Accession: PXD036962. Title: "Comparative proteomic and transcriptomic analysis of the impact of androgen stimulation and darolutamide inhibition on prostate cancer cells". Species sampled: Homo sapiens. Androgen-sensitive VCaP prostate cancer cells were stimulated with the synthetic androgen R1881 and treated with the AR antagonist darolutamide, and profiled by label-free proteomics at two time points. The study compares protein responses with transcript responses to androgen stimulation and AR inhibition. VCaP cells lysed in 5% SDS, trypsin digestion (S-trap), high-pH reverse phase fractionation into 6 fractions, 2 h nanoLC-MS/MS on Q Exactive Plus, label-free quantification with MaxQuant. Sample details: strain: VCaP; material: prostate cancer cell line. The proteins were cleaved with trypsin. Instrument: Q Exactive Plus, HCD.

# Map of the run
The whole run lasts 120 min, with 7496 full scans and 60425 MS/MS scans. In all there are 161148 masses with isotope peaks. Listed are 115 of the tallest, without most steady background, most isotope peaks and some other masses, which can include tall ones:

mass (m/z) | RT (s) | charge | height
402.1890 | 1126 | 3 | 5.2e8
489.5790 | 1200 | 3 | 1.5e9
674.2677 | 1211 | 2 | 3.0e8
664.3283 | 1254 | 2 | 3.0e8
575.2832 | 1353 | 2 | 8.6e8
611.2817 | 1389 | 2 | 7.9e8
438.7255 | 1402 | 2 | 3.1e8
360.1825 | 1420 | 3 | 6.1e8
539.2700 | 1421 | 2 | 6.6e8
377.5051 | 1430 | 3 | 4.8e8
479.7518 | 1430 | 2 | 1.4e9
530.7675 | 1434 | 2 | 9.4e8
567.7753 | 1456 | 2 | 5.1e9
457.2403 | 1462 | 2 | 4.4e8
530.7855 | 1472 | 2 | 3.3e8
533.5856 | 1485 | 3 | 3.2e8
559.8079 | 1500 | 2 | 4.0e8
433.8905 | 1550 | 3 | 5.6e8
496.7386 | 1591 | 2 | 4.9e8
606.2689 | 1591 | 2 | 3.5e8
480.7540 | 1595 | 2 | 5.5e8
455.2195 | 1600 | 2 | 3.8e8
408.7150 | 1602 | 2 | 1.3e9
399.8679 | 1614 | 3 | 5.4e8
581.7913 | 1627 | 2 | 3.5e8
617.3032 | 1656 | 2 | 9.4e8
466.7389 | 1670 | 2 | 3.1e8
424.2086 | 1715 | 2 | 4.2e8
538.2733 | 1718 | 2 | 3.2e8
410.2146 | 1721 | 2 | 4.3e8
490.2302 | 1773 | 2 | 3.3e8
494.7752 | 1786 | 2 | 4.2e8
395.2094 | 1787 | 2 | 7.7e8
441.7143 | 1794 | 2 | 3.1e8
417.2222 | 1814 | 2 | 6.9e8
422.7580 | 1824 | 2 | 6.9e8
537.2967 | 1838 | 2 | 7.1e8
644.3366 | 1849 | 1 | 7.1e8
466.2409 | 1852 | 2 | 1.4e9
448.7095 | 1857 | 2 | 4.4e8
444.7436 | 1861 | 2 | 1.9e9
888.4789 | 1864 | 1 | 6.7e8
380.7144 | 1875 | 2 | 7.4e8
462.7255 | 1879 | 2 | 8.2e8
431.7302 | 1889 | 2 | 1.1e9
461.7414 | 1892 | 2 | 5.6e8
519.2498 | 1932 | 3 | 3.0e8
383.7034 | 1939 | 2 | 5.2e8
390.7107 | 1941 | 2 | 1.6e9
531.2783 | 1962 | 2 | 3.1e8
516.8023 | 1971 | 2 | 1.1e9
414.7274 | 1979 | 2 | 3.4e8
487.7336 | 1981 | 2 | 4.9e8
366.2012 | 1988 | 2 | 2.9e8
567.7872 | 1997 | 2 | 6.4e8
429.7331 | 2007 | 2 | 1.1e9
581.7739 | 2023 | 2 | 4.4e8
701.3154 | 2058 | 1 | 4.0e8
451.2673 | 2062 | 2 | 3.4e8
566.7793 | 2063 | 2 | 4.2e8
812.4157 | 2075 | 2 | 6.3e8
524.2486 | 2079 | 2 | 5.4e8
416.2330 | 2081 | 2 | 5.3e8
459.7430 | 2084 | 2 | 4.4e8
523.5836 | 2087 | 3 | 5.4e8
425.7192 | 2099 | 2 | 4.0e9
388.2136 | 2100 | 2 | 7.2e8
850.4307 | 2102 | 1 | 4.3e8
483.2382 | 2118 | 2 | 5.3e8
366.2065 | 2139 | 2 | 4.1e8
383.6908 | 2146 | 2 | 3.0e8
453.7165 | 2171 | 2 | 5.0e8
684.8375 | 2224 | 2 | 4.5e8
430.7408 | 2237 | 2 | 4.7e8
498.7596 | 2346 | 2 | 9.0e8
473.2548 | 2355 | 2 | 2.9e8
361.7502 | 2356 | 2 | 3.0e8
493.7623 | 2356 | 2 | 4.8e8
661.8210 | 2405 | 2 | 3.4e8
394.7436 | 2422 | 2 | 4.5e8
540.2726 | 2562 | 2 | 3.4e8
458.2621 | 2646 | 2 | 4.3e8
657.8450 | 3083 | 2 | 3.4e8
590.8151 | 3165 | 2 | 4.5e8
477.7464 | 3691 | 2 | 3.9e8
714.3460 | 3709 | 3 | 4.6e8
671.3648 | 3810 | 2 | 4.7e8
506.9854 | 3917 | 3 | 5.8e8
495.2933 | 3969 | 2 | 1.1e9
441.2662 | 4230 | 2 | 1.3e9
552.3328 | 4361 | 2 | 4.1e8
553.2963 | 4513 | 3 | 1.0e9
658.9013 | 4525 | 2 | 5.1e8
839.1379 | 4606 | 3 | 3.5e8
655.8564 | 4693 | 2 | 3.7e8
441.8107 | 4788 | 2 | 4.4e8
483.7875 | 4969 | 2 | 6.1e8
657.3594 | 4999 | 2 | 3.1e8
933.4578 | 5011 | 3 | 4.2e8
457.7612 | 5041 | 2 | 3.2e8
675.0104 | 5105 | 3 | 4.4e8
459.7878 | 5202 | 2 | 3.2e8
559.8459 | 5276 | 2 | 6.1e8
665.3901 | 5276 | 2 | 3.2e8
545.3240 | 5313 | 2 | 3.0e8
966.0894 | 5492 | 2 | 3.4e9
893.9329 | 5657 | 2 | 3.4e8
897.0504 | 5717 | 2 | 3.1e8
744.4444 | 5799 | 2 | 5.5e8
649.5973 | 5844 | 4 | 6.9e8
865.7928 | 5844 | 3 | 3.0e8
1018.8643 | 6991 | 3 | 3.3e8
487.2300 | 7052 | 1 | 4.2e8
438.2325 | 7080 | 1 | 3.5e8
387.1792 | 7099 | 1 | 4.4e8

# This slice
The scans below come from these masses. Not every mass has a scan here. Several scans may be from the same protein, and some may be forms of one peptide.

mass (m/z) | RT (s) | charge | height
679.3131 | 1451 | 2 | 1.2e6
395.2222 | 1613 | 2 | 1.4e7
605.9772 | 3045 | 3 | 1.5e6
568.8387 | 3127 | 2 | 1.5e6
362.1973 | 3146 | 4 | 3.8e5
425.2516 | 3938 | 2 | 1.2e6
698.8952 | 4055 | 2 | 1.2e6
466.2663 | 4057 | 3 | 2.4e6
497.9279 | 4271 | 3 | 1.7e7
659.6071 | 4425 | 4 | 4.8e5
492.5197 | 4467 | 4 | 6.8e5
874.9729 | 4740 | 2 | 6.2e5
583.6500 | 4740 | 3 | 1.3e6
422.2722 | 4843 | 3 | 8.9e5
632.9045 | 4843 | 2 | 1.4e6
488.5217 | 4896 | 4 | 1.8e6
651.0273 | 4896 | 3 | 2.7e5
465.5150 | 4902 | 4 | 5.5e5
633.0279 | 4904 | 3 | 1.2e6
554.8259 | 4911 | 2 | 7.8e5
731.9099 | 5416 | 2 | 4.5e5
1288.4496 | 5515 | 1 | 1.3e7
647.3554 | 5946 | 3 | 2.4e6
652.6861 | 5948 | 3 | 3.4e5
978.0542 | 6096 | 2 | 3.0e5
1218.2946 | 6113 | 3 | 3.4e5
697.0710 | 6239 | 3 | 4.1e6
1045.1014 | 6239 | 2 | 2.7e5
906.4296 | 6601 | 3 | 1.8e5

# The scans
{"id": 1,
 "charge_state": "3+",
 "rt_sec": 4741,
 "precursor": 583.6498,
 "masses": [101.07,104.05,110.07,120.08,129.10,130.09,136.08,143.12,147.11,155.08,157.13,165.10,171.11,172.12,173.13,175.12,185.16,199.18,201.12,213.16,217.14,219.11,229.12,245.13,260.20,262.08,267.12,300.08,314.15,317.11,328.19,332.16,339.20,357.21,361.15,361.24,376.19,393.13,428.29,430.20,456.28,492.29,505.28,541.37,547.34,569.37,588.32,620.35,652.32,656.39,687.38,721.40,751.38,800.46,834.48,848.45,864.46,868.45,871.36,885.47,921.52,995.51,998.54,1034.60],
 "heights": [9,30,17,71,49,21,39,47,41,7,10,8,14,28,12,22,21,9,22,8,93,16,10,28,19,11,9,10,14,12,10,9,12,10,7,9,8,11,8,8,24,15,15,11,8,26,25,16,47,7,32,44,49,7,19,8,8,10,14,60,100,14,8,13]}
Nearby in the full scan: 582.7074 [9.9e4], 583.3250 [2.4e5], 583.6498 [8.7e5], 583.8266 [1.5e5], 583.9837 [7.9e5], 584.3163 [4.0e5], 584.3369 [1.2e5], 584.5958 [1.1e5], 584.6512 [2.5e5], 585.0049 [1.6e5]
Peak annotations: 147.11 is y1 +K, 260.20 is y2 +L, 505.28 is y4 +NM, 652.32 is y5 +M[Oxidation], 751.38 is y6 +V, 376.19 is y6^2, 864.46 is y7 +L, 357.21 is b3 +KLD, 456.28 is b4 +V, 569.37 is b5 +L, 656.39 is b6 +S, 885.47 is b8 +ND, 998.54 is b9 +L, 129.10 is y1-H2O, 130.09 is y1-NH3, 588.32 is y5-CH4SO, 687.38 is y6-CH4SO, 339.20 is b3-H2O, 428.29 is a4, 541.37 is a5, 317.11 is SND internal, 328.19 is LDV internal, 361.15 is VM[Oxidation]N internal, 393.13 is M[Oxidation]NM internal, 430.20 is LSND internal, 104.05 is M immonium
Rank 1: KLDVLSNDLVM[Oxidation]NMLK (confidence 0.98)
From: Fructose-1,6-bisphosphatase 1 (FBP1, P09467)

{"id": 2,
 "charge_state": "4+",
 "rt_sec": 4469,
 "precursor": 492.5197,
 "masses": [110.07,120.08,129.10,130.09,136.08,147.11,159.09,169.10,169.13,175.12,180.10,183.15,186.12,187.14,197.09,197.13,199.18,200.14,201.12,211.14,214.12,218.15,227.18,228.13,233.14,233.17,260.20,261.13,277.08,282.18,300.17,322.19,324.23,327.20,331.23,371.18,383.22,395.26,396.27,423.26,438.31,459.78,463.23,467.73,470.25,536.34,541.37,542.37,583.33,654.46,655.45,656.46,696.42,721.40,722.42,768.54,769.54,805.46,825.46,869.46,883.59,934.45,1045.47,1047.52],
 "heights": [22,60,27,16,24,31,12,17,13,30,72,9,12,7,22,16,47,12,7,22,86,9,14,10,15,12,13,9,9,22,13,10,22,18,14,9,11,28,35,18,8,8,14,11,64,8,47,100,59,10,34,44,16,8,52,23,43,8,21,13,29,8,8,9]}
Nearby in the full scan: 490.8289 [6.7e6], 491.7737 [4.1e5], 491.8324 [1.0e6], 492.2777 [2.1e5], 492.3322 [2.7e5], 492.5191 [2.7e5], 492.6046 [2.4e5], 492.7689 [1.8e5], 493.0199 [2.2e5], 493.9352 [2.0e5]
Peak annotations: 175.12 is y1 +R, 383.22 is y3 +AH, 470.25 is y4 +S, 583.33 is y5 +L, 696.42 is y6 +L, 825.46 is y7 +E, 227.18 is b2 +LL, 199.18 is a2, 322.19 is ALH internal, 110.07 is H immonium, 120.08 is F immonium
Rank 1: LLALHNVSFM[Oxidation]ELLSAHR (confidence 0.90)
From: Protein PML (PML, P29590)

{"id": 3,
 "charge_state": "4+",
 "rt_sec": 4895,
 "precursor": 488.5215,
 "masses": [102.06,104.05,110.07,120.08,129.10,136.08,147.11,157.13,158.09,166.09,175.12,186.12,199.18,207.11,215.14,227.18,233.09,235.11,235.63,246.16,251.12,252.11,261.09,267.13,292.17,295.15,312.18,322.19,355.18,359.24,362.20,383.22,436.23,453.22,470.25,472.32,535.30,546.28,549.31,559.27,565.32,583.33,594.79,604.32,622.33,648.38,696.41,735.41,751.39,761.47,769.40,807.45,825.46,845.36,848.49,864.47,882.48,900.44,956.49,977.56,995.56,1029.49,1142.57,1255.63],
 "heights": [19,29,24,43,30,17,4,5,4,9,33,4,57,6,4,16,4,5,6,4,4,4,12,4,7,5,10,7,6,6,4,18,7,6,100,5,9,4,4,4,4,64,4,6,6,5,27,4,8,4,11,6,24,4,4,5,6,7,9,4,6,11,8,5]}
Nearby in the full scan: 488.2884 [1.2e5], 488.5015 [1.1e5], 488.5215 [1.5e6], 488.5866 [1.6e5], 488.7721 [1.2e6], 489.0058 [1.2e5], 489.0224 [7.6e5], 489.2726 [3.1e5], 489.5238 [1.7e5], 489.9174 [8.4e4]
Compared with scan 2, the neutral mass is about 15.99 Da lighter. Recurring here: that scan's b2, y1, y3, y4, y5, y6 and y7.
Peak annotations: 175.12 is y1 +R, 312.18 is y2 +H, 383.22 is y3 +A, 470.25 is y4 +S, 235.63 is y4^2, 583.33 is y5 +L, 292.17 is y5^2, 696.41 is y6 +L, 825.46 is y7 +E, 956.49 is y8 +M, 227.18 is b2 +LL, 761.47 is b7, 995.56 is b9 +SF, 158.09 is y1-NH3, 295.15 is y2-NH3, 453.22 is y4-NH3, 565.32 is y5-H2O, 807.45 is y7-H2O, 977.56 is b9-H2O, 199.18 is a2, 207.11 is SF-CO internal, 233.09 is ME-CO internal, 235.11 is SF internal, 252.11 is HN internal, 261.09 is ME internal, 322.19 is ALH internal, 436.23 is ALHN internal, 102.06 is E immonium, 104.05 is M immonium, 110.07 is H immonium, 120.08 is F immonium
Rank 1: LLALHNVSFMELLSAHR (confidence 0.99)
From: Protein PML (PML, P29590)

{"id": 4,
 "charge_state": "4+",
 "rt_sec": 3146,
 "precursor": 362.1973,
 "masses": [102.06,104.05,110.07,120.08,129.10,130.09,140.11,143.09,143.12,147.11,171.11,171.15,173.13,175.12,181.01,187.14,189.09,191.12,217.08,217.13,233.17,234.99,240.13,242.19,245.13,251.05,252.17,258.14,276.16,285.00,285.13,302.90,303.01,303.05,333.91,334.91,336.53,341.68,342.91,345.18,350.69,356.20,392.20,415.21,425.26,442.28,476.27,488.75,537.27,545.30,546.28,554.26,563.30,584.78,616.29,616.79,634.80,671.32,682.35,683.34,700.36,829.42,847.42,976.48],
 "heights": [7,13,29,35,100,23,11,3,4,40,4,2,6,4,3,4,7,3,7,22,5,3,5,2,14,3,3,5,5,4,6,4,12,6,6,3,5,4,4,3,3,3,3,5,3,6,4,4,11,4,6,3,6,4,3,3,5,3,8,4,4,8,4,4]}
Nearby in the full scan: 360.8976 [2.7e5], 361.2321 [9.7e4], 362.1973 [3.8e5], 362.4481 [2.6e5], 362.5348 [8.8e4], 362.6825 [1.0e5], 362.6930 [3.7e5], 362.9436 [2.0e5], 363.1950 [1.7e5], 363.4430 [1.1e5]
Peak annotations: none
Rank 1: unknown

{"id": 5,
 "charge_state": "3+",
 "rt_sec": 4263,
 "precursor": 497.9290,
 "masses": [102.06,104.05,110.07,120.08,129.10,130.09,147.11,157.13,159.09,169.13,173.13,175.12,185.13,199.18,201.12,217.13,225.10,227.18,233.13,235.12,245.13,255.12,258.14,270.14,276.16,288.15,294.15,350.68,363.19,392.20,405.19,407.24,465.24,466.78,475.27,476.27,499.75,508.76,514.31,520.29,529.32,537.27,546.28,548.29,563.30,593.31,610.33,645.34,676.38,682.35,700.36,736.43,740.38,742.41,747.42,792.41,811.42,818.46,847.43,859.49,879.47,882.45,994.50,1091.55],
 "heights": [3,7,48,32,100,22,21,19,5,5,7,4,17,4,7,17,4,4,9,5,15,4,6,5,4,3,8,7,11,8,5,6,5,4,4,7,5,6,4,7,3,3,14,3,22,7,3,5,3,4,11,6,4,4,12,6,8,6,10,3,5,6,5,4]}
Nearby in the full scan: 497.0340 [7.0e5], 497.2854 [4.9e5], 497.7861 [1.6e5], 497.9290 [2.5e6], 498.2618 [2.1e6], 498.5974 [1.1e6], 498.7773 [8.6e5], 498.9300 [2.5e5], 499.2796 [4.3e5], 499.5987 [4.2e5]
Peak annotations: 147.11 is y1 +K, 276.16 is y2 +E, 363.19 is y3 +S, 476.27 is y4 +L, 563.30 is y5 +S, 700.36 is y6 +H, 350.68 is y6^2, 847.43 is y7 +F, 994.50 is y8 +F, 1091.55 is y9 +P, 546.28 is y9^2, 610.33 is y10^2 +K, 645.34 is b5, 792.41 is b6 +F, 465.24 is b7^2 +H, 508.76 is b8^2 +S, 129.10 is y1-H2O, 130.09 is y1-NH3, 258.14 is y2-H2O, 682.35 is y6-H2O, 537.27 is y9-H2O^2, 255.12 is b2-H2O, 499.75 is b8-H2O^2, 245.13 is a2, 173.13 is SL-CO internal, 201.12 is SL internal, 225.10 is HS internal, 270.14 is SLS-H2O internal, 288.15 is SLS internal, 392.20 is PFF internal, 520.29 is KPFF internal, 102.06 is E immonium, 104.05 is M immonium, 110.07 is H immonium, 120.08 is F immonium
Rank 1: [Formyl]-MIKPFFHSLSEK (confidence 0.80); or none of these (confidence 0.20)
From: Thioredoxin (TXN, P10599), if the peptide is right

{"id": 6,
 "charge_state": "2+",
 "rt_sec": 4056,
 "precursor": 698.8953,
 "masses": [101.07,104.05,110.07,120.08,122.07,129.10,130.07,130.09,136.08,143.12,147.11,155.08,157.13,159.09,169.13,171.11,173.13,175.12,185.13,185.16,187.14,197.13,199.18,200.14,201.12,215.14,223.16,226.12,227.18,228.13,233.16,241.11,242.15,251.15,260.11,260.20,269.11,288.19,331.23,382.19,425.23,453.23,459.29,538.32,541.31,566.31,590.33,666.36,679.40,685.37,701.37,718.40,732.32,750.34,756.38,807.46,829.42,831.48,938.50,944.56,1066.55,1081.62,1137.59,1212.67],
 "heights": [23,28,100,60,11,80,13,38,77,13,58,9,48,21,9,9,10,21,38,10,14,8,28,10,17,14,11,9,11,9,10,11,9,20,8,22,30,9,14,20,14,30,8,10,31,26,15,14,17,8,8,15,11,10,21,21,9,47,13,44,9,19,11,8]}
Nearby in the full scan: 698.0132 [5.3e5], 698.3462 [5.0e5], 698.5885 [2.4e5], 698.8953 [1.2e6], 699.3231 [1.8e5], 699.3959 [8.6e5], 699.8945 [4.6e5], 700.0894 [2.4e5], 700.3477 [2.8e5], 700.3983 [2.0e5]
Peak annotations: 147.11 is y1 +K, 260.20 is y2 +L, 331.23 is y3 +A, 459.29 is y4 +Q, 590.33 is y5 +M, 718.40 is y6 +Q, 831.48 is y7 +L, 944.56 is y8 +L, 1081.62 is y9 +H, 541.31 is y9^2, 1212.67 is y10 +M, 185.13 is b2 +AI, 453.23 is b4 +MH, 566.31 is b5 +L, 679.40 is b6 +L, 807.46 is b7 +Q, 938.50 is b8 +M, 1066.55 is b9 +Q, 1137.59 is b10 +A, 129.10 is y1-H2O, 130.09 is y1-NH3, 701.37 is y6-NH3, 157.13 is a2, 425.23 is a4, 199.18 is LL-CO internal, 223.16 is HL-CO internal, 227.18 is LL internal, 241.11 is MH-CO internal, 242.15 is LQ internal, 251.15 is HL internal, 260.11 is QM internal, 269.11 is MH internal, 382.19 is IMH internal, 101.07 is Q immonium, 104.05 is M immonium, 110.07 is H immonium
Rank 1: AIMHLLQMQALK (confidence 0.99)
From: Focadhesin (FOCAD, Q5VW36)

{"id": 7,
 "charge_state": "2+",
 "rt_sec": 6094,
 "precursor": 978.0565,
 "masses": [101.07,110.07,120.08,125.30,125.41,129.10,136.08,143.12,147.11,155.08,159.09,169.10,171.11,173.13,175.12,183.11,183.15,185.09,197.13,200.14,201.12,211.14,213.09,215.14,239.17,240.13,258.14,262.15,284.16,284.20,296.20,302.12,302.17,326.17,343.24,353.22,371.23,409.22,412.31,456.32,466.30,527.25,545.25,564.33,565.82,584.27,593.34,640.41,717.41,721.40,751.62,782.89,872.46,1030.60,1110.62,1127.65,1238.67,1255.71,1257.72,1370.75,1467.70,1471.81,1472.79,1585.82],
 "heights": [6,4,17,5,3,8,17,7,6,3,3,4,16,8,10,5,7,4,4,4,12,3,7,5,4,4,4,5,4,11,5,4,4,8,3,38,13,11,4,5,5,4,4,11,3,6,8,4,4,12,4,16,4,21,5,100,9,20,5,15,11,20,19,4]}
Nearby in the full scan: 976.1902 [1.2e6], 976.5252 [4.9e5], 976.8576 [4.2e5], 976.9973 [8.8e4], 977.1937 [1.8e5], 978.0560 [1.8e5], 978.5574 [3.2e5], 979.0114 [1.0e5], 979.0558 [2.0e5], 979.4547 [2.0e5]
Peak annotations: 175.12 is y1 +R, 262.15 is y2 +S, 409.22 is y3 +F, 593.34 is y5 +AI, 721.40 is y6 +Q, 1030.60 is y9 +PLV, 1127.65 is y10 +P, 564.33 is y10^2, 1255.71 is y11 +Q, 1370.75 is y12 +D, 171.11 is b2 +GI, 284.20 is b3 +L, 371.23 is b4 +S, 1110.62 is y10-NH3, 1238.67 is y11-NH3, 353.22 is b4-H2O, 466.30 is b5-H2O, 143.12 is a2, 173.13 is LS-CO internal, 183.11 is LS-H2O internal, 183.15 is PL-CO internal, 197.13 is IT-H2O internal, 201.12 is LS internal, 211.14 is PL internal, 215.14 is IT internal, 302.17 is SIT internal, 101.07 is Q immonium, 120.08 is F immonium
Rank 1: GILSITDQPPLVQAIFSR (confidence 0.99)
From: Serine/threonine-protein phosphatase 6 regulatory ankyrin repeat subunit C (ANKRD52, Q8NB46)

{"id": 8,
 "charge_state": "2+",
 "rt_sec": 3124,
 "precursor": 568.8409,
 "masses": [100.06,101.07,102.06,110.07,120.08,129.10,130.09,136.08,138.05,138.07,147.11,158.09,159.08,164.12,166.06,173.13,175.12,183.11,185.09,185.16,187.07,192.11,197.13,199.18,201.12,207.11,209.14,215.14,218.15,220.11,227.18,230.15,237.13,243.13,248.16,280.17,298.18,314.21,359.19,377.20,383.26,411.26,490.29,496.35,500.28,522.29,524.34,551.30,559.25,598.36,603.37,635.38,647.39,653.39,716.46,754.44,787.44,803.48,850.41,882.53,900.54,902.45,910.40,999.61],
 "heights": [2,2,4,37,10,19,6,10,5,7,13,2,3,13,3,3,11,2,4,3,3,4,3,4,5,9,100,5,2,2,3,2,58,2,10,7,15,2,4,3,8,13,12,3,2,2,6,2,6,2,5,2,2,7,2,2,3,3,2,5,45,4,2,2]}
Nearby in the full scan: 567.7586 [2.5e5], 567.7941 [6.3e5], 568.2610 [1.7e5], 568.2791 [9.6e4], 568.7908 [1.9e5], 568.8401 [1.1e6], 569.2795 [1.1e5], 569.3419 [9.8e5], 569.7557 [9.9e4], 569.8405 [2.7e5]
Peak annotations: 147.11 is y1 +K, 248.16 is y2 +T, 377.20 is y3 +E, 490.29 is y4 +L, 603.37 is y5 +I, 716.46 is y6 +L, 803.48 is y7 +S, 900.54 is y8 +P, 999.61 is y9 +V, 237.13 is b2 +HV, 647.39 is b6, 129.10 is y1-H2O, 130.09 is y1-NH3, 230.15 is y2-H2O, 359.19 is y3-H2O, 882.53 is y8-H2O, 209.14 is a2, 173.13 is SL-CO internal, 183.11 is SL-H2O internal, 185.09 is PS internal, 197.13 is VP internal, 199.18 is LI-CO internal, 201.12 is SL internal, 215.14 is LE-CO internal, 227.18 is LI internal, 243.13 is LE internal, 280.17 is PSL-H2O internal, 298.18 is PSL internal, 314.21 is SLI internal, 411.26 is PSLI internal, 524.34 is PSLIL internal, 653.39 is PSLILE internal, 102.06 is E immonium, 110.07 is H immonium
Rank 1: HVPSLILETK (confidence 0.99)
From: Acetoacetyl-CoA synthetase (AACS, Q86V21)

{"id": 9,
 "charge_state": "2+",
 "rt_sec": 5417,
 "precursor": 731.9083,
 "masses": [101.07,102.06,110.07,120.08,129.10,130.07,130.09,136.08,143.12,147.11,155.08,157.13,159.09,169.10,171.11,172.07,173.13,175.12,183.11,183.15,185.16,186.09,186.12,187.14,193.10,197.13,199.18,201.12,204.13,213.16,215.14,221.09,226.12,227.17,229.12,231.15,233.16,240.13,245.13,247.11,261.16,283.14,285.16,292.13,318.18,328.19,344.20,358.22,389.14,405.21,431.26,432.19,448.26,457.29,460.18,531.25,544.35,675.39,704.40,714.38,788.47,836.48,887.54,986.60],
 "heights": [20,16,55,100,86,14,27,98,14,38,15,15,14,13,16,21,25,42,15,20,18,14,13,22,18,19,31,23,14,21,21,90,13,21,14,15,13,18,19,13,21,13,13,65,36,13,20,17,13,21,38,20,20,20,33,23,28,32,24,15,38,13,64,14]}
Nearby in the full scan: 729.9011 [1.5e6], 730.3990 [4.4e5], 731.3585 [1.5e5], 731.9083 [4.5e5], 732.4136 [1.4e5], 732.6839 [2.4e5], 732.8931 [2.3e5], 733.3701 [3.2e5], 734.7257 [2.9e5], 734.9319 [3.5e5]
Peak annotations: 147.11 is y1 +K, 261.16 is y2 +N, 318.18 is y3 +G, 431.26 is y4 +I, 544.35 is y5 +L, 675.39 is y6 +M, 788.47 is y7 +I, 887.54 is y8 +V, 986.60 is y9 +V, 221.09 is b2 +YG, 292.13 is b3 +A, 129.10 is y1-H2O, 130.09 is y1-NH3, 460.18 is b5-NH3, 193.10 is a2, 285.16 is ANV internal, 344.20 is VIM internal, 358.22 is IML internal, 457.29 is VIML internal, 136.08 is Y immonium
Rank 1: YGAANVVIMLIGNK (confidence 0.99)
From: Ras-related protein Rab-19 (RAB19, A4D1S5)

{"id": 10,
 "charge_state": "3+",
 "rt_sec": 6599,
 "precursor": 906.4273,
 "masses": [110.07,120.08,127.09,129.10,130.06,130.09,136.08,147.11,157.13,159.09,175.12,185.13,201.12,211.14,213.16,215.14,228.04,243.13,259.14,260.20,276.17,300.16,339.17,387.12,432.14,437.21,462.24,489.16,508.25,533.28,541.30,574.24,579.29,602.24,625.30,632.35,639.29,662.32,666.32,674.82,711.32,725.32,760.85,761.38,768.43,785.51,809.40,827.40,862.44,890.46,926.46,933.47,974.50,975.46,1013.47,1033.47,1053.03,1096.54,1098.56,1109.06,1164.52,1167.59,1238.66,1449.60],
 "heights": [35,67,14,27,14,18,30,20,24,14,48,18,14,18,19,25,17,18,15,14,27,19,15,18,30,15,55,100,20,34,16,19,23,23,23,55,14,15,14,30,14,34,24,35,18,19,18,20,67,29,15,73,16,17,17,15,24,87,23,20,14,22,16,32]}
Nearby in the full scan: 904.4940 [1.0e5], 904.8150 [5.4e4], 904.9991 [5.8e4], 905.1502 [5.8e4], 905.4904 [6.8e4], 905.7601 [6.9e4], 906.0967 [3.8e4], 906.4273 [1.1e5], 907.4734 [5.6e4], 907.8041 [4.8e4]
Peak annotations: 175.12 is y1 +R, 276.17 is y2 +T, 462.24 is y3 +W, 533.28 is y4 +A, 632.35 is y5 +V, 761.38 is y6 +E, 862.44 is y7 +T, 933.47 is y8 +A, 1096.54 is y9 +Y, 1167.59 is y10 +A, 437.21 is b4, 508.25 is b5 +A, 579.29 is b6 +A, 827.40 is b8 +TF, 1164.52 is b11 +FSC, 639.29 is b12^2 +I, 674.82 is b13^2 +A, 259.14 is y2-NH3, 662.32 is b7-H2O, 809.40 is b8-H2O, 157.13 is AI-CO internal, 185.13 is AI internal, 300.16 is EVA internal, 110.07 is H immonium, 120.08 is F immonium, 136.08 is Y immonium, 159.09 is W immonium
Rank 1: DHAIAATFFSCIACVAYATEVAWTR (confidence 0.90)
From: Myeloid-associated differentiation marker (MYADM, Q96S97)

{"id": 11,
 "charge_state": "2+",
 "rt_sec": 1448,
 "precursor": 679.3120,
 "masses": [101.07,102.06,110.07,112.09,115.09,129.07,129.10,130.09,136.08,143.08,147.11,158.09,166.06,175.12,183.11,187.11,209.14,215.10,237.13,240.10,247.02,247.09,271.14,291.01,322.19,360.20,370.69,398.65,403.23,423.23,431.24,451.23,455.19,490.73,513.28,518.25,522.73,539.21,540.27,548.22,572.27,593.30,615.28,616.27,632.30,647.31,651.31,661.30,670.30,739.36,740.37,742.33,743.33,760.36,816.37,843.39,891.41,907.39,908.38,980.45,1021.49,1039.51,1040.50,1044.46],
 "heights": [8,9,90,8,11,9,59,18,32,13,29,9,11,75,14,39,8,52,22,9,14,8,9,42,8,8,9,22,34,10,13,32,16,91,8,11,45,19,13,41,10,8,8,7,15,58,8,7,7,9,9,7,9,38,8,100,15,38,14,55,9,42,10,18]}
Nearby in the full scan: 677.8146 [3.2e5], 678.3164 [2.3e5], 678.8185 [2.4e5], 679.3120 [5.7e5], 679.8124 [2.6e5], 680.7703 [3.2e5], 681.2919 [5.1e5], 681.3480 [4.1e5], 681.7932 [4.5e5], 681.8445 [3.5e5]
Peak annotations: 175.12 is y1 +R, 403.23 is y3 +VE, 518.25 is y4 +D, 632.30 is y5 +N, 760.36 is y6 +Q, 907.39 is y7 +M[Oxidation], 1044.46 is y8 +H, 522.73 is y8^2, 572.27 is y9^2 +V, 215.10 is b2 +DV, 451.23 is b4 +VH, 158.09 is y1-NH3, 615.28 is y5-NH3, 743.33 is y6-NH3, 843.39 is y7-CH4SO, 980.45 is y8-CH4SO, 490.73 is y8-CH4SO^2, 540.27 is y9-CH4SO^2, 187.11 is a2, 423.23 is a4, 647.31 is precursor-CH4SO^2, 670.30 is precursor-H2O^2, 101.07 is Q immonium, 102.06 is E immonium, 110.07 is H immonium, 112.09 is R-NH3 immonium
Rank 1: DVVHM[Oxidation]QNDVER (confidence 0.99)
From: Lysine-specific demethylase PHF2 (PHF2, O75151)

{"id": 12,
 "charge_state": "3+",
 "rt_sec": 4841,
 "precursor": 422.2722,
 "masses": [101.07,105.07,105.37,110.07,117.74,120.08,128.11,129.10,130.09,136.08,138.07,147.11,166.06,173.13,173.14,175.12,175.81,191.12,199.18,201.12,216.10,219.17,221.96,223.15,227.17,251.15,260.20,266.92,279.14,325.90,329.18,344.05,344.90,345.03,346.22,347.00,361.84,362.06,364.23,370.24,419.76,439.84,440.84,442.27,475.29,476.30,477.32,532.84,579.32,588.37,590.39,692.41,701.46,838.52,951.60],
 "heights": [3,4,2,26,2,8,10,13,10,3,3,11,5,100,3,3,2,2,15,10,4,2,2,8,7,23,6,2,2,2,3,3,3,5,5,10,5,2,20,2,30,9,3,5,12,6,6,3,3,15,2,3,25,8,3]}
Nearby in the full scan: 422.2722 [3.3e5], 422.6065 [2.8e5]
Peak annotations: 147.11 is y1 +K, 260.20 is y2 +L, 475.29 is y4 +SQ, 588.37 is y5 +I, 701.46 is y6 +L, 838.52 is y7 +H, 419.76 is y7^2, 951.60 is y8 +L, 476.30 is y8^2, 532.84 is y9^2 +I, 201.12 is b2 +SI, 129.10 is y1-H2O, 130.09 is y1-NH3, 370.24 is y3-H2O, 173.13 is a2, 199.18 is II-CO internal, 216.10 is SQ internal, 223.15 is LH-CO internal, 227.17 is II internal, 251.15 is LH internal, 329.18 is ISQ internal, 364.23 is ILH internal, 442.27 is LISQ internal, 477.32 is IILH internal, 101.07 is Q immonium, 110.07 is H immonium
Rank 1: SIILHLISQLK (confidence 0.99)
From: Oxysterol-binding protein-related protein 10 (OSBPL10, Q9BXB5)

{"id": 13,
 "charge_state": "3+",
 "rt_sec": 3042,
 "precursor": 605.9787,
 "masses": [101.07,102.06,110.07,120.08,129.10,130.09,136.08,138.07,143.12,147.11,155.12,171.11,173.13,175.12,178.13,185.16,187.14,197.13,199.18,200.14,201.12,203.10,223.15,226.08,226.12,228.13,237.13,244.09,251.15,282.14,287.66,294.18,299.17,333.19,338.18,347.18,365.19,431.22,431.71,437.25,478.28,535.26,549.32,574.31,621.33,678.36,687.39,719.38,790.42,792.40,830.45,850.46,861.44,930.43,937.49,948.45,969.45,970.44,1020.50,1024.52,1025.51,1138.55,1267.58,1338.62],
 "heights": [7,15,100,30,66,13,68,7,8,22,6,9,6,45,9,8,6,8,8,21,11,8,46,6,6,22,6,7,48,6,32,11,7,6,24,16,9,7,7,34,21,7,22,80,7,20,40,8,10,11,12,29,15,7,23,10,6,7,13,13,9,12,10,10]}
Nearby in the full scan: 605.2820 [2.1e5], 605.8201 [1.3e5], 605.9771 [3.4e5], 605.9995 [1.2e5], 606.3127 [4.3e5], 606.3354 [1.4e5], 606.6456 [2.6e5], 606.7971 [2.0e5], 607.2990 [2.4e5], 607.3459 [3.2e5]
Peak annotations: 175.12 is y1 +R, 338.18 is y2 +Y, 437.25 is y3 +V, 574.31 is y4 +H, 287.66 is y4^2, 687.39 is y5 +I, 850.46 is y6 +Y, 937.49 is y7 +S, 1024.52 is y8 +S, 1138.55 is y9 +N, 251.15 is b2 +HL, 365.19 is b3 +N, 478.28 is b4 +L, 549.32 is b5 +A, 678.36 is b6 +E, 792.40 is b7 +N, 347.18 is b3-H2O, 431.22 is b8-H2O^2, 431.71 is b8-NH3^2, 948.45 is b9-H2O, 223.15 is a2, 200.14 is LN-CO internal, 226.08 is EN-H2O internal, 228.13 is LN internal, 237.13 is HV internal, 244.09 is EN internal, 299.17 is NLA internal, 102.06 is E immonium, 110.07 is H immonium, 136.08 is Y immonium
Rank 1: HLNLAENSSYIHVYR (confidence 0.99)
From: Protein kinase C and casein kinase substrate in neurons protein 1 (PACSIN1, Q9BY11)

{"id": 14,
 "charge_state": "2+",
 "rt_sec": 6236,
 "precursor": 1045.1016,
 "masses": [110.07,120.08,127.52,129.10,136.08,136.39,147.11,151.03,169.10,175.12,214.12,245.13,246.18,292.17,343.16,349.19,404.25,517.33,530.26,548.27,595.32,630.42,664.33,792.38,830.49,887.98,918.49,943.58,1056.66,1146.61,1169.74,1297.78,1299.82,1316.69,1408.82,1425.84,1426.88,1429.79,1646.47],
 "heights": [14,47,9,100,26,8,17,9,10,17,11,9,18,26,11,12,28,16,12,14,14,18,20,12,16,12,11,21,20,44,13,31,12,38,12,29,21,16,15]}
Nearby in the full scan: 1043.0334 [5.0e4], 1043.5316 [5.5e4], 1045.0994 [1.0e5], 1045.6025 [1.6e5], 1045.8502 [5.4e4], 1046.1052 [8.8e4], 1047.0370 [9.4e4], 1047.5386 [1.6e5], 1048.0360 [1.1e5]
Peak annotations: 147.11 is y1 +K, 246.18 is y2 +V, 404.25 is y4 +SA, 517.33 is y5 +L, 630.42 is y6 +L, 830.49 is y8 +AE, 943.58 is y9 +L, 1056.66 is y10 +I, 1169.74 is y11 +L, 1297.78 is y13 +GA, 1425.84 is y14 +Q, 292.17 is b2 +YK, 349.19 is b3 +G, 664.33 is b6 +ESV, 792.38 is b7 +Q, 1146.61 is b11, 129.10 is y1-H2O, 1408.82 is y14-NH3, 136.08 is Y immonium
Rank 1: YKGESVQGALILAELLSAVK (confidence 0.99)
From: Transmembrane protein 87A (TMEM87A, Q8NBN3)

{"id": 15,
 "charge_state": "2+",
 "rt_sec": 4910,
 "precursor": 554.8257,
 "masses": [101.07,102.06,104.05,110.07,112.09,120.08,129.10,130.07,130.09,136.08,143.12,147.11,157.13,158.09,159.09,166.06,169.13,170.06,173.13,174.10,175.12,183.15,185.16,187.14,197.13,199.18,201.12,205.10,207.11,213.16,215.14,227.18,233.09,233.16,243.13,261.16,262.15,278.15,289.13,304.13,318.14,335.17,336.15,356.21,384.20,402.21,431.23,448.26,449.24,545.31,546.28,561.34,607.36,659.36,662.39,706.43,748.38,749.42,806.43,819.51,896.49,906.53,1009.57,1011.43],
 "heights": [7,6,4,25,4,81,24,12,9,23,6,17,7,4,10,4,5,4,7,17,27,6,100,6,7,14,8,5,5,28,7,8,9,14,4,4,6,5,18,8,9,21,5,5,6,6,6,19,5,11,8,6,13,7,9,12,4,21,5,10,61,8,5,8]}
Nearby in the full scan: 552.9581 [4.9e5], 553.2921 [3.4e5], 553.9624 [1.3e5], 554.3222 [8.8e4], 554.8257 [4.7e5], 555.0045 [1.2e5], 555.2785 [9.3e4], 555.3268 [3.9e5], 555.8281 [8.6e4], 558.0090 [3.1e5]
Peak annotations: 147.11 is y1 +K, 278.15 is y2 +M, 335.17 is y3 +G, 448.26 is y4 +L, 561.34 is y5 +L, 662.39 is y6 +T, 749.42 is y7 +S, 896.49 is y8 +F, 1009.57 is y9 +I, 213.16 is b2 +VI, 129.10 is y1-H2O, 130.09 is y1-NH3, 318.14 is y3-NH3, 431.23 is y4-NH3, 185.16 is a2, 187.14 is TL-CO internal, 197.13 is TL-H2O internal, 199.18 is LL-CO internal, 215.14 is TL internal, 227.18 is LL internal, 233.16 is IF-CO internal, 261.16 is IF internal, 336.15 is FST internal, 104.05 is M immonium, 120.08 is F immonium
Rank 1: VIFSTLLGMK (confidence 0.99)
From: Centromere protein L (CENPL, Q8N0S6)

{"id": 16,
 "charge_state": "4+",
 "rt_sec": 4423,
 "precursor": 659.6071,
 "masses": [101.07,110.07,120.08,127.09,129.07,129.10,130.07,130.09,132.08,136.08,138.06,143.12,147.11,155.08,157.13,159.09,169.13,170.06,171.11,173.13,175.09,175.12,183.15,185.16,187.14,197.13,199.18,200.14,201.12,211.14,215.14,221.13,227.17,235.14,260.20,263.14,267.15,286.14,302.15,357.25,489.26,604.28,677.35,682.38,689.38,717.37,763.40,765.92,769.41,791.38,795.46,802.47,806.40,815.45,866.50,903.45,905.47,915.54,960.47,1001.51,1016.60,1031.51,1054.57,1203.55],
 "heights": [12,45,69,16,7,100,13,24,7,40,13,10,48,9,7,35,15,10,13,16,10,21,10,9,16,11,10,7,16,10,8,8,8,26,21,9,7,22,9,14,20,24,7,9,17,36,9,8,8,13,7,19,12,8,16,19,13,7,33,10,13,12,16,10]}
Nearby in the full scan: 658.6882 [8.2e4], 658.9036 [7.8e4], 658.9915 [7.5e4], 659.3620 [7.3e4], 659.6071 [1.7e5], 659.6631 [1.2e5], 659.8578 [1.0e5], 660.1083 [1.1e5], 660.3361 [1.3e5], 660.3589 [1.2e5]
Peak annotations: 147.11 is y1 +K, 260.20 is y2 +L, 357.25 is y3 +P, 689.38 is y7, 802.47 is y8 +L, 915.54 is y9 +I, 1016.60 is y10 +T, 129.10 is y1-H2O, 130.09 is y1-NH3, 175.09 is a2, 101.07 is Q immonium, 110.07 is H immonium
Rank 1: AMKPVETHSLQM[Oxidation]LHTILSTGSPLK (confidence 0.65); or AM[Oxidation]KPVETHSLQMLHTILSTGSPLK (confidence 0.25)
Same sequence; the site is what is uncertain.
From: Acetoacetyl-CoA synthetase (AACS, Q86V21)
Likely co-fragmented peptide: VYSTALSSFLTK (2+, m/z 658.86): 263.14 is b2, 682.38 is y6, 795.46 is y7, 866.50 is y8, 1054.57 is y10

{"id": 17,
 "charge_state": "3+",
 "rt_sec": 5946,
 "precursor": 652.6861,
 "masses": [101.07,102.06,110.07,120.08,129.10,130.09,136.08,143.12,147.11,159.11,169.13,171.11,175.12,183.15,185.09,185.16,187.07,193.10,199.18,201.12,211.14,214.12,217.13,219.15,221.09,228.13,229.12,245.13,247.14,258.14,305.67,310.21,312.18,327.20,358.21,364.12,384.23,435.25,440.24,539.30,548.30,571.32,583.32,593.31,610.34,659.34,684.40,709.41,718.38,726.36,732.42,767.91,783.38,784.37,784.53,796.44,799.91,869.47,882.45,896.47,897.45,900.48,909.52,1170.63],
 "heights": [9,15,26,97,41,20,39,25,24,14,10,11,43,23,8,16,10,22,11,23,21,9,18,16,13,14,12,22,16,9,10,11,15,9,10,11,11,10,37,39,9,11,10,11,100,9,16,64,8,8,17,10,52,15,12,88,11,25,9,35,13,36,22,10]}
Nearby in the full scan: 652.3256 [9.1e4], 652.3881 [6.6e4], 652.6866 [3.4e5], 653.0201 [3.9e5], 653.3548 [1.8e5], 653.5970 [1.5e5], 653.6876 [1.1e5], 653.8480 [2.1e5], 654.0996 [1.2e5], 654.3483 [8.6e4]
Peak annotations: 175.12 is y1 +R, 312.18 is y2 +H, 440.24 is y3 +Q, 539.30 is y4 +V, 610.34 is y5 +A, 305.67 is y5^2, 709.41 is y6 +V, 796.44 is y7 +S, 909.52 is y8 +L, 799.91 is y14^2, 245.13 is b2 +FP, 358.21 is b3 +L, 571.32 is b5 +VN, 684.40 is b6 +L, 900.48 is b8 +TD, 593.31 is y5-NH3, 767.91 is y14-CH4SO^2, 896.47 is y16-NH3^2, 882.45 is b16-H2O^2, 217.13 is a2, 143.12 is VA-CO internal, 171.11 is VA internal, 183.15 is PL-CO internal, 201.12 is LS internal, 211.14 is PL internal, 214.12 is VN internal, 228.13 is NL internal, 258.14 is SVA internal, 310.21 is PLV internal, 327.20 is LVN internal, 364.12 is TDM[Oxidation] internal, 101.07 is Q immonium, 110.07 is H immonium, 120.08 is F immonium
Rank 1: FPLVNLTDM[Oxidation]LSVAVQHR (confidence 0.99)
From: Focadhesin (FOCAD, Q5VW36)

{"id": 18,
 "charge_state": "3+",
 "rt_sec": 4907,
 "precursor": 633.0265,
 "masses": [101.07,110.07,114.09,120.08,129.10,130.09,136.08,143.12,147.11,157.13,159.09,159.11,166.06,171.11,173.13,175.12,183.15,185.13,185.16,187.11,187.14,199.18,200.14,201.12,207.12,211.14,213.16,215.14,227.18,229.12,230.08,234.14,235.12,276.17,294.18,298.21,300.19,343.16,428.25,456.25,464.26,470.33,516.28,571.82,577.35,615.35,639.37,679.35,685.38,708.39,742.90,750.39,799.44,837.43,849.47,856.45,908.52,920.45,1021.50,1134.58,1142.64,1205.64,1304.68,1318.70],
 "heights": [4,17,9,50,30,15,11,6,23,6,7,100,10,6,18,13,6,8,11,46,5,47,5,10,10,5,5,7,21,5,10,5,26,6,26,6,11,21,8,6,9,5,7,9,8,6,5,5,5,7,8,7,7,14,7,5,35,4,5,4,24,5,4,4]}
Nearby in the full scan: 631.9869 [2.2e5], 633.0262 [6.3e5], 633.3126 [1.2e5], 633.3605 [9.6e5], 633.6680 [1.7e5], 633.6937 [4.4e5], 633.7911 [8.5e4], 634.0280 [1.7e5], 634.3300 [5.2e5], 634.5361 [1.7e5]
Peak annotations: 147.11 is y1 +K, 294.18 is y2 +F, 908.52 is y8, 1142.64 is y10 +PH, 571.82 is y10^2, 685.38 is y12^2 +NL, 742.90 is y13^2 +D, 799.44 is y14^2 +L, 187.11 is b2 +SV, 300.19 is b3 +I, 129.10 is y1-H2O, 130.09 is y1-NH3, 276.17 is y2-H2O, 708.39 is b13-H2O^2, 159.11 is a2, 143.12 is AV-CO internal, 157.13 is AI-CO internal, 171.11 is AV internal, 183.15 is LP-CO internal, 185.13 is AI internal, 185.16 is VI-CO internal, 199.18 is IL-CO internal, 201.12 is LD-CO internal, 207.12 is PH-CO internal, 211.14 is LP internal, 213.16 is VI internal, 227.18 is IL internal, 229.12 is LD internal, 230.08 is DN internal, 235.12 is PH internal, 343.16 is LDN internal, 456.25 is ILDN internal, 516.28 is PYAIA internal, 615.35 is PYAIAV internal, 679.35 is PHPYAI internal, 110.07 is H immonium, 120.08 is F immonium, 136.08 is Y immonium
Rank 1: SVILDNLPHPYAIAVFK (confidence 0.99)
From: Sortilin-related receptor (SORL1, Q92673)

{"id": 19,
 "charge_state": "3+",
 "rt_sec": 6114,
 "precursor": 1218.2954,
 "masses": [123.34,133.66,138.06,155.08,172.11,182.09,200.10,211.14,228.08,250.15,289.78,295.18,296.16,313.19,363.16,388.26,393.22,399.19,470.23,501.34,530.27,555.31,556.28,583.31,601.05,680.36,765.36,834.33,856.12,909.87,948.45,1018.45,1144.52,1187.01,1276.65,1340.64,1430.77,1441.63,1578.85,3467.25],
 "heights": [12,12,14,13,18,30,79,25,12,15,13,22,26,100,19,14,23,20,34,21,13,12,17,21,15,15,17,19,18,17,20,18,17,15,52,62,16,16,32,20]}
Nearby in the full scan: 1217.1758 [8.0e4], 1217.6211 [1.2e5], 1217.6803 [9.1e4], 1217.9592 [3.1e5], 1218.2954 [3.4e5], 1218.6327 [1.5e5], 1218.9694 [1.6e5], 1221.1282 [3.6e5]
Peak annotations: 393.22 is y3 +VM[Oxidation]K, 680.36 is y6 +SSI, 1144.52 is y10, 1340.64 is y12 +PV, 200.10 is b2 +QA, 313.19 is b3 +L, 1276.65 is y12-CH4SO, 182.09 is b2-H2O, 295.18 is b3-H2O, 296.16 is b3-NH3, 765.36 is b8-NH3, 172.11 is a2, 583.31 is PTEAAI internal
Rank 1: QALPTEAAILTLAPHSSYFDAIPVTMTMSSIVM[Oxidation]K as its M+2 isotope (confidence 0.60); or none of these (confidence 0.40)
From: Lysophosphatidylcholine acyltransferase 1 (LPCAT1, Q8NF37), if the peptide is right

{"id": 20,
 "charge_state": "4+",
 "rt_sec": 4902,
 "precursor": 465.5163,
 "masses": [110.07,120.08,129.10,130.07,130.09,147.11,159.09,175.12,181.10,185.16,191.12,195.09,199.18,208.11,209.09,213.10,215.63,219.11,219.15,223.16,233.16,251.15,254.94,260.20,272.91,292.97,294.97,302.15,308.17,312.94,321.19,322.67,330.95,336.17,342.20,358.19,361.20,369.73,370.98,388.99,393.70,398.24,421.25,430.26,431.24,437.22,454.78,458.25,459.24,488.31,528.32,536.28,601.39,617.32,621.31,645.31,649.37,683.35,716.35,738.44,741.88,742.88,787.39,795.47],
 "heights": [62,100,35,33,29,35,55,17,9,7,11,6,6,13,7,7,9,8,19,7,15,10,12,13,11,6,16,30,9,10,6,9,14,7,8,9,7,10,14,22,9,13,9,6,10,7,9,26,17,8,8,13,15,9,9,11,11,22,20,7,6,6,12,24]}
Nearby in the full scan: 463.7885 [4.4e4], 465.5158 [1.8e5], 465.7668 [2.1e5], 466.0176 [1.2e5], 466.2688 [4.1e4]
Peak annotations: 147.11 is y1 +K, 260.20 is y2 +L, 488.31 is y4 +EV, 601.39 is y5 +L, 738.44 is y6 +H, 369.73 is y6^2, 795.47 is y7 +G, 398.24 is y7^2, 454.78 is y8^2 +L, 528.32 is y9^2 +F, 129.10 is y1-H2O, 130.09 is y1-NH3, 208.11 is b2-H2O, 209.09 is b2-NH3, 321.19 is b3-H2O, 458.25 is b4-H2O, 459.24 is b4-NH3, 645.31 is b5-NH3, 322.67 is b5-H2O^2, 716.35 is b6-NH3, 358.19 is b6-H2O^2, 787.39 is b7-NH3, 393.70 is b7-H2O^2, 621.31 is b11-NH3^2, 741.88 is b13-H2O^2, 191.12 is AF-CO internal, 195.09 is GH internal, 219.11 is AF internal, 223.16 is LH-CO internal, 251.15 is LH internal, 308.17 is LGH internal, 342.20 is LEV internal, 421.25 is LGHL internal, 437.22 is GHLE internal, 110.07 is H immonium, 120.08 is F immonium, 159.09 is W immonium
Rank 1: QPLHWAAFLGHLEVLK (confidence 0.99)
From: Serine/threonine-protein phosphatase 6 regulatory ankyrin repeat subunit C (ANKRD52, Q8NB46)

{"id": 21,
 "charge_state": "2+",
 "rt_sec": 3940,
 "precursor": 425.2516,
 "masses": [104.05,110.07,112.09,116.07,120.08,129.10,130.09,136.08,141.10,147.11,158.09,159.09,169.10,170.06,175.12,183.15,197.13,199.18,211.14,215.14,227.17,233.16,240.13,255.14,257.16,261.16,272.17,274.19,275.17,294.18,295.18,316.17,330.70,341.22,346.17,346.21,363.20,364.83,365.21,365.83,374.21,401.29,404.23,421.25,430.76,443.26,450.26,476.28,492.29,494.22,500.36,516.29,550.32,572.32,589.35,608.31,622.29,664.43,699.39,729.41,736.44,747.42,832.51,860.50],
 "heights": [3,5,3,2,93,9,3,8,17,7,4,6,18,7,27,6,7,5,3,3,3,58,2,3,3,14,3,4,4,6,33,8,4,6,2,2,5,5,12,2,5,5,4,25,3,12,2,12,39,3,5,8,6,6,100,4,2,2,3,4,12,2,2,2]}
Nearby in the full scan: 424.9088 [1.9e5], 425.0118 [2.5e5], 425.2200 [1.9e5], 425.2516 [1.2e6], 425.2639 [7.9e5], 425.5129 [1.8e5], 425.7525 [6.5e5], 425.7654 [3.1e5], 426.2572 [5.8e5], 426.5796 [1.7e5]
Peak annotations: 175.12 is y1 +R, 274.19 is y2 +V, 421.25 is y3 +F, 492.29 is y4 +A, 589.35 is y5 +P, 295.18 is y5^2, 261.16 is b2 +FL, 158.09 is y1-NH3, 257.16 is y2-NH3, 404.23 is y3-NH3, 572.32 is y5-NH3, 233.16 is a2, 141.10 is PA-CO internal, 169.10 is PA internal, 183.15 is LP-CO internal, 211.14 is LP internal, 316.17 is PAF internal, 112.09 is R-NH3 immonium, 120.08 is F immonium
Rank 1: FLPAFVR (confidence 0.99)
From: Glucose-fructose oxidoreductase domain-containing protein 1 (GFOD1, Q9NXC2) (or a close relative)
Likely co-fragmented peptide: RVHGPLSLLAPLPAAGK (4+, m/z 425.01): 147.11 is y1, 275.17 is y3, 346.21 is y4, 443.26 is y5, 450.26 is b4, 747.42 is b7

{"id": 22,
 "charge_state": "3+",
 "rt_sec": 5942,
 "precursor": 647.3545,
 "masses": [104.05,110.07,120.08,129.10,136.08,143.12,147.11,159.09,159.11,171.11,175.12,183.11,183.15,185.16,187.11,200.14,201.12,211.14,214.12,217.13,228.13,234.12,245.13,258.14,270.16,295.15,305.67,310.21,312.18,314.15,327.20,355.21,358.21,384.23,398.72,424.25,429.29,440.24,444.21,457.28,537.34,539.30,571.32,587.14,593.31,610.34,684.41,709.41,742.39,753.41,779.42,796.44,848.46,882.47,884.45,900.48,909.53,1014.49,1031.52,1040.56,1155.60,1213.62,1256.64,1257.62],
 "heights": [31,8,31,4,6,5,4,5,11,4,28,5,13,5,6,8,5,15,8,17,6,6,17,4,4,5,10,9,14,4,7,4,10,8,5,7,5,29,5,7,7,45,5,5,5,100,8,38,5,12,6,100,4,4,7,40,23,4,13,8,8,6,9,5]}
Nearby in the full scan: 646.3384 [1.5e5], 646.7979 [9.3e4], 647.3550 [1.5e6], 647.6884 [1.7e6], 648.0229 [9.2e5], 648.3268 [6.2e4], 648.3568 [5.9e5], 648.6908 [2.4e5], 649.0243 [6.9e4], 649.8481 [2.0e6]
Relative to scan 17, the neutral mass is about 15.99 Da lighter. Shared peaks include scan 17's y2, y3, y4, y5, y5^2, y6, y7 and y8.
Peak annotations: 175.12 is y1 +R, 312.18 is y2 +H, 440.24 is y3 +Q, 539.30 is y4 +V, 270.16 is y4^2, 610.34 is y5 +A, 305.67 is y5^2, 709.41 is y6 +V, 355.21 is y6^2, 796.44 is y7 +S, 398.72 is y7^2, 909.53 is y8 +L, 1040.56 is y9 +M, 1155.60 is y10 +D, 1256.64 is y11 +T, 742.39 is y13^2 +NL, 848.46 is y15^2 +LV, 245.13 is b2 +FP, 358.21 is b3 +L, 457.28 is b4 +V, 571.32 is b5 +N, 684.41 is b6 +L, 900.48 is b8 +TD, 1031.52 is b9 +M, 295.15 is y2-NH3, 593.31 is y5-NH3, 779.42 is y7-NH3, 882.47 is b8-H2O, 1014.49 is b9-NH3, 1213.62 is b11-H2O, 217.13 is a2, 429.29 is a4, 143.12 is VA-CO internal, 159.11 is SV-CO internal, 171.11 is VA internal, 183.11 is LS-H2O internal, 183.15 is PL-CO internal, 187.11 is SV internal, 200.14 is NL-CO internal, 201.12 is LS internal, 211.14 is PL internal, 214.12 is VN internal, 228.13 is NL internal, 258.14 is SVA internal, 310.21 is PLV internal, 327.20 is LVN internal, 424.25 is PLVN internal, 444.21 is NLTD internal, 537.34 is PLVNL internal, 104.05 is M immonium, 110.07 is H immonium, 120.08 is F immonium
Rank 1: FPLVNLTDMLSVAVQHR (confidence 0.99)
From: Focadhesin (FOCAD, Q5VW36)

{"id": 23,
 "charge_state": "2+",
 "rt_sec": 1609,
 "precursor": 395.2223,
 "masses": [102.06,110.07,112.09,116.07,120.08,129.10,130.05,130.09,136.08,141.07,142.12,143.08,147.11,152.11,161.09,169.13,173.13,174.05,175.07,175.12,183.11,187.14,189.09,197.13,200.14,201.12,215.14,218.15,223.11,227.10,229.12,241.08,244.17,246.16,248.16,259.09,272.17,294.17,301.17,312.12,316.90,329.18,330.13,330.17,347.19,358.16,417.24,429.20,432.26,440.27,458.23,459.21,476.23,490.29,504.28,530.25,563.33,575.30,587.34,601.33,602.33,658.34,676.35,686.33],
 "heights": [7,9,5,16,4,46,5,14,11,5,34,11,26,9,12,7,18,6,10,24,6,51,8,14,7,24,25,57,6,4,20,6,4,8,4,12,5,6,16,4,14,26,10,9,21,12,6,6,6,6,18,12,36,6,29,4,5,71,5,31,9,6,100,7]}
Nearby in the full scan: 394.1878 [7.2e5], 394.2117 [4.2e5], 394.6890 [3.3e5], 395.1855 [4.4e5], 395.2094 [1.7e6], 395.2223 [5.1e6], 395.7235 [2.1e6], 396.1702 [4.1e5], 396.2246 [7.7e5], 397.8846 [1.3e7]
Peak annotations: 147.11 is y1 +K, 218.15 is y2 +A, 347.19 is y3 +E, 476.23 is y4 +E, 575.30 is y5 +V, 676.35 is y6 +T, 215.14 is b2 +IT, 129.10 is y1-H2O, 130.09 is y1-NH3, 200.14 is y2-H2O, 201.12 is y2-NH3, 329.18 is y3-H2O, 330.17 is y3-NH3, 458.23 is y4-H2O, 459.21 is y4-NH3, 658.34 is y6-H2O, 197.13 is b2-H2O, 187.14 is a2, 229.12 is VE internal, 241.08 is EE-H2O internal, 259.09 is EE internal, 312.12 is EEA-H2O internal, 330.13 is EEA internal, 358.16 is VEE internal, 429.20 is VEEA internal, 102.06 is E immonium
Rank 1: ITVEEAK (confidence 0.99)
From: Small ribosomal subunit protein eS4, Y isoform 1 (RPS4Y1, P22090) (or a close relative)

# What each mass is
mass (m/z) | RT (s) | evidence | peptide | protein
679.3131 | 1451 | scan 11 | DVVHM[Oxidation]QNDVER | PHF2
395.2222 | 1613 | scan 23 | ITVEEAK | RPS4Y1 (or a close relative)
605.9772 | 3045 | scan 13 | HLNLAENSSYIHVYR | PACSIN1
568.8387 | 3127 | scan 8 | HVPSLILETK | AACS
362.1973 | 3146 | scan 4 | not assigned | -
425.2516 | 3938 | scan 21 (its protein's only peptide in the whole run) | FLPAFVR | GFOD1 (or a close relative) (rests on one peptide)
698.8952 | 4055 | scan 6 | AIMHLLQMQALK | FOCAD
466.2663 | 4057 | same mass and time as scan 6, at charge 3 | AIMHLLQMQALK | FOCAD
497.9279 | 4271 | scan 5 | [Formyl]-MIKPFFHSLSEK (uncertain) | TXN, if the peptide is right
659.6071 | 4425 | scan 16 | AMKPVETHSLQM[Oxidation]LHTILSTGSPLK (site uncertain) | AACS
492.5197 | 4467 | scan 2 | LLALHNVSFM[Oxidation]ELLSAHR | PML
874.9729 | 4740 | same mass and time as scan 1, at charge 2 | KLDVLSNDLVM[Oxidation]NMLK | FBP1
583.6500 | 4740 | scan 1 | KLDVLSNDLVM[Oxidation]NMLK | FBP1
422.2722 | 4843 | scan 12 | SIILHLISQLK | OSBPL10
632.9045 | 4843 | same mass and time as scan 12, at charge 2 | SIILHLISQLK | OSBPL10
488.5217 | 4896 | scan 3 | LLALHNVSFMELLSAHR | PML
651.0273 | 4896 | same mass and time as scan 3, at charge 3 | LLALHNVSFMELLSAHR | PML
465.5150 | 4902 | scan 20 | QPLHWAAFLGHLEVLK | ANKRD52
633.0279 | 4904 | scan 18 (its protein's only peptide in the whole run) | SVILDNLPHPYAIAVFK | SORL1 (rests on one peptide)
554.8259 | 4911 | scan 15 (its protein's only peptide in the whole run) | VIFSTLLGMK | CENPL (rests on one peptide)
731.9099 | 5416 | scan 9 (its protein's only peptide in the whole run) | YGAANVVIMLIGNK | RAB19 (rests on one peptide)
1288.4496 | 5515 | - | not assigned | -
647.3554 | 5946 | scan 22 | FPLVNLTDMLSVAVQHR | FOCAD
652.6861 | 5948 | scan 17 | FPLVNLTDM[Oxidation]LSVAVQHR | FOCAD
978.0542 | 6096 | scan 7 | GILSITDQPPLVQAIFSR | ANKRD52
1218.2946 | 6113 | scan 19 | QALPTEAAILTLAPHSSYFDAIPVTMTMSSIVM[Oxidation]K as its M+2 isotope (uncertain) | LPCAT1, if the peptide is right
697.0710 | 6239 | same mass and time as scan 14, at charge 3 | YKGESVQGALILAELLSAVK | TMEM87A
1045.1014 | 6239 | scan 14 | YKGESVQGALILAELLSAVK | TMEM87A
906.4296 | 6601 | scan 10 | DHAIAATFFSCIACVAYATEVAWTR | MYADM

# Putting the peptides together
- Scans 6, 17 and 22: 2 peptides of Focadhesin (FOCAD, Q5VW36). These scans cover residues 104-115 and 1595-1611 of its 1801 residues.
- Scans 7 and 20: 2 peptides of Serine/threonine-protein phosphatase 6 regulatory ankyrin repeat subunit C (ANKRD52, Q8NB46). These scans cover residues 2-19 and 175-190 of its 1076 residues.
- Scans 8 and 16: 2 peptides of Acetoacetyl-CoA synthetase (AACS, Q86V21). These scans cover residues 392-415 and 615-624 of its 672 residues.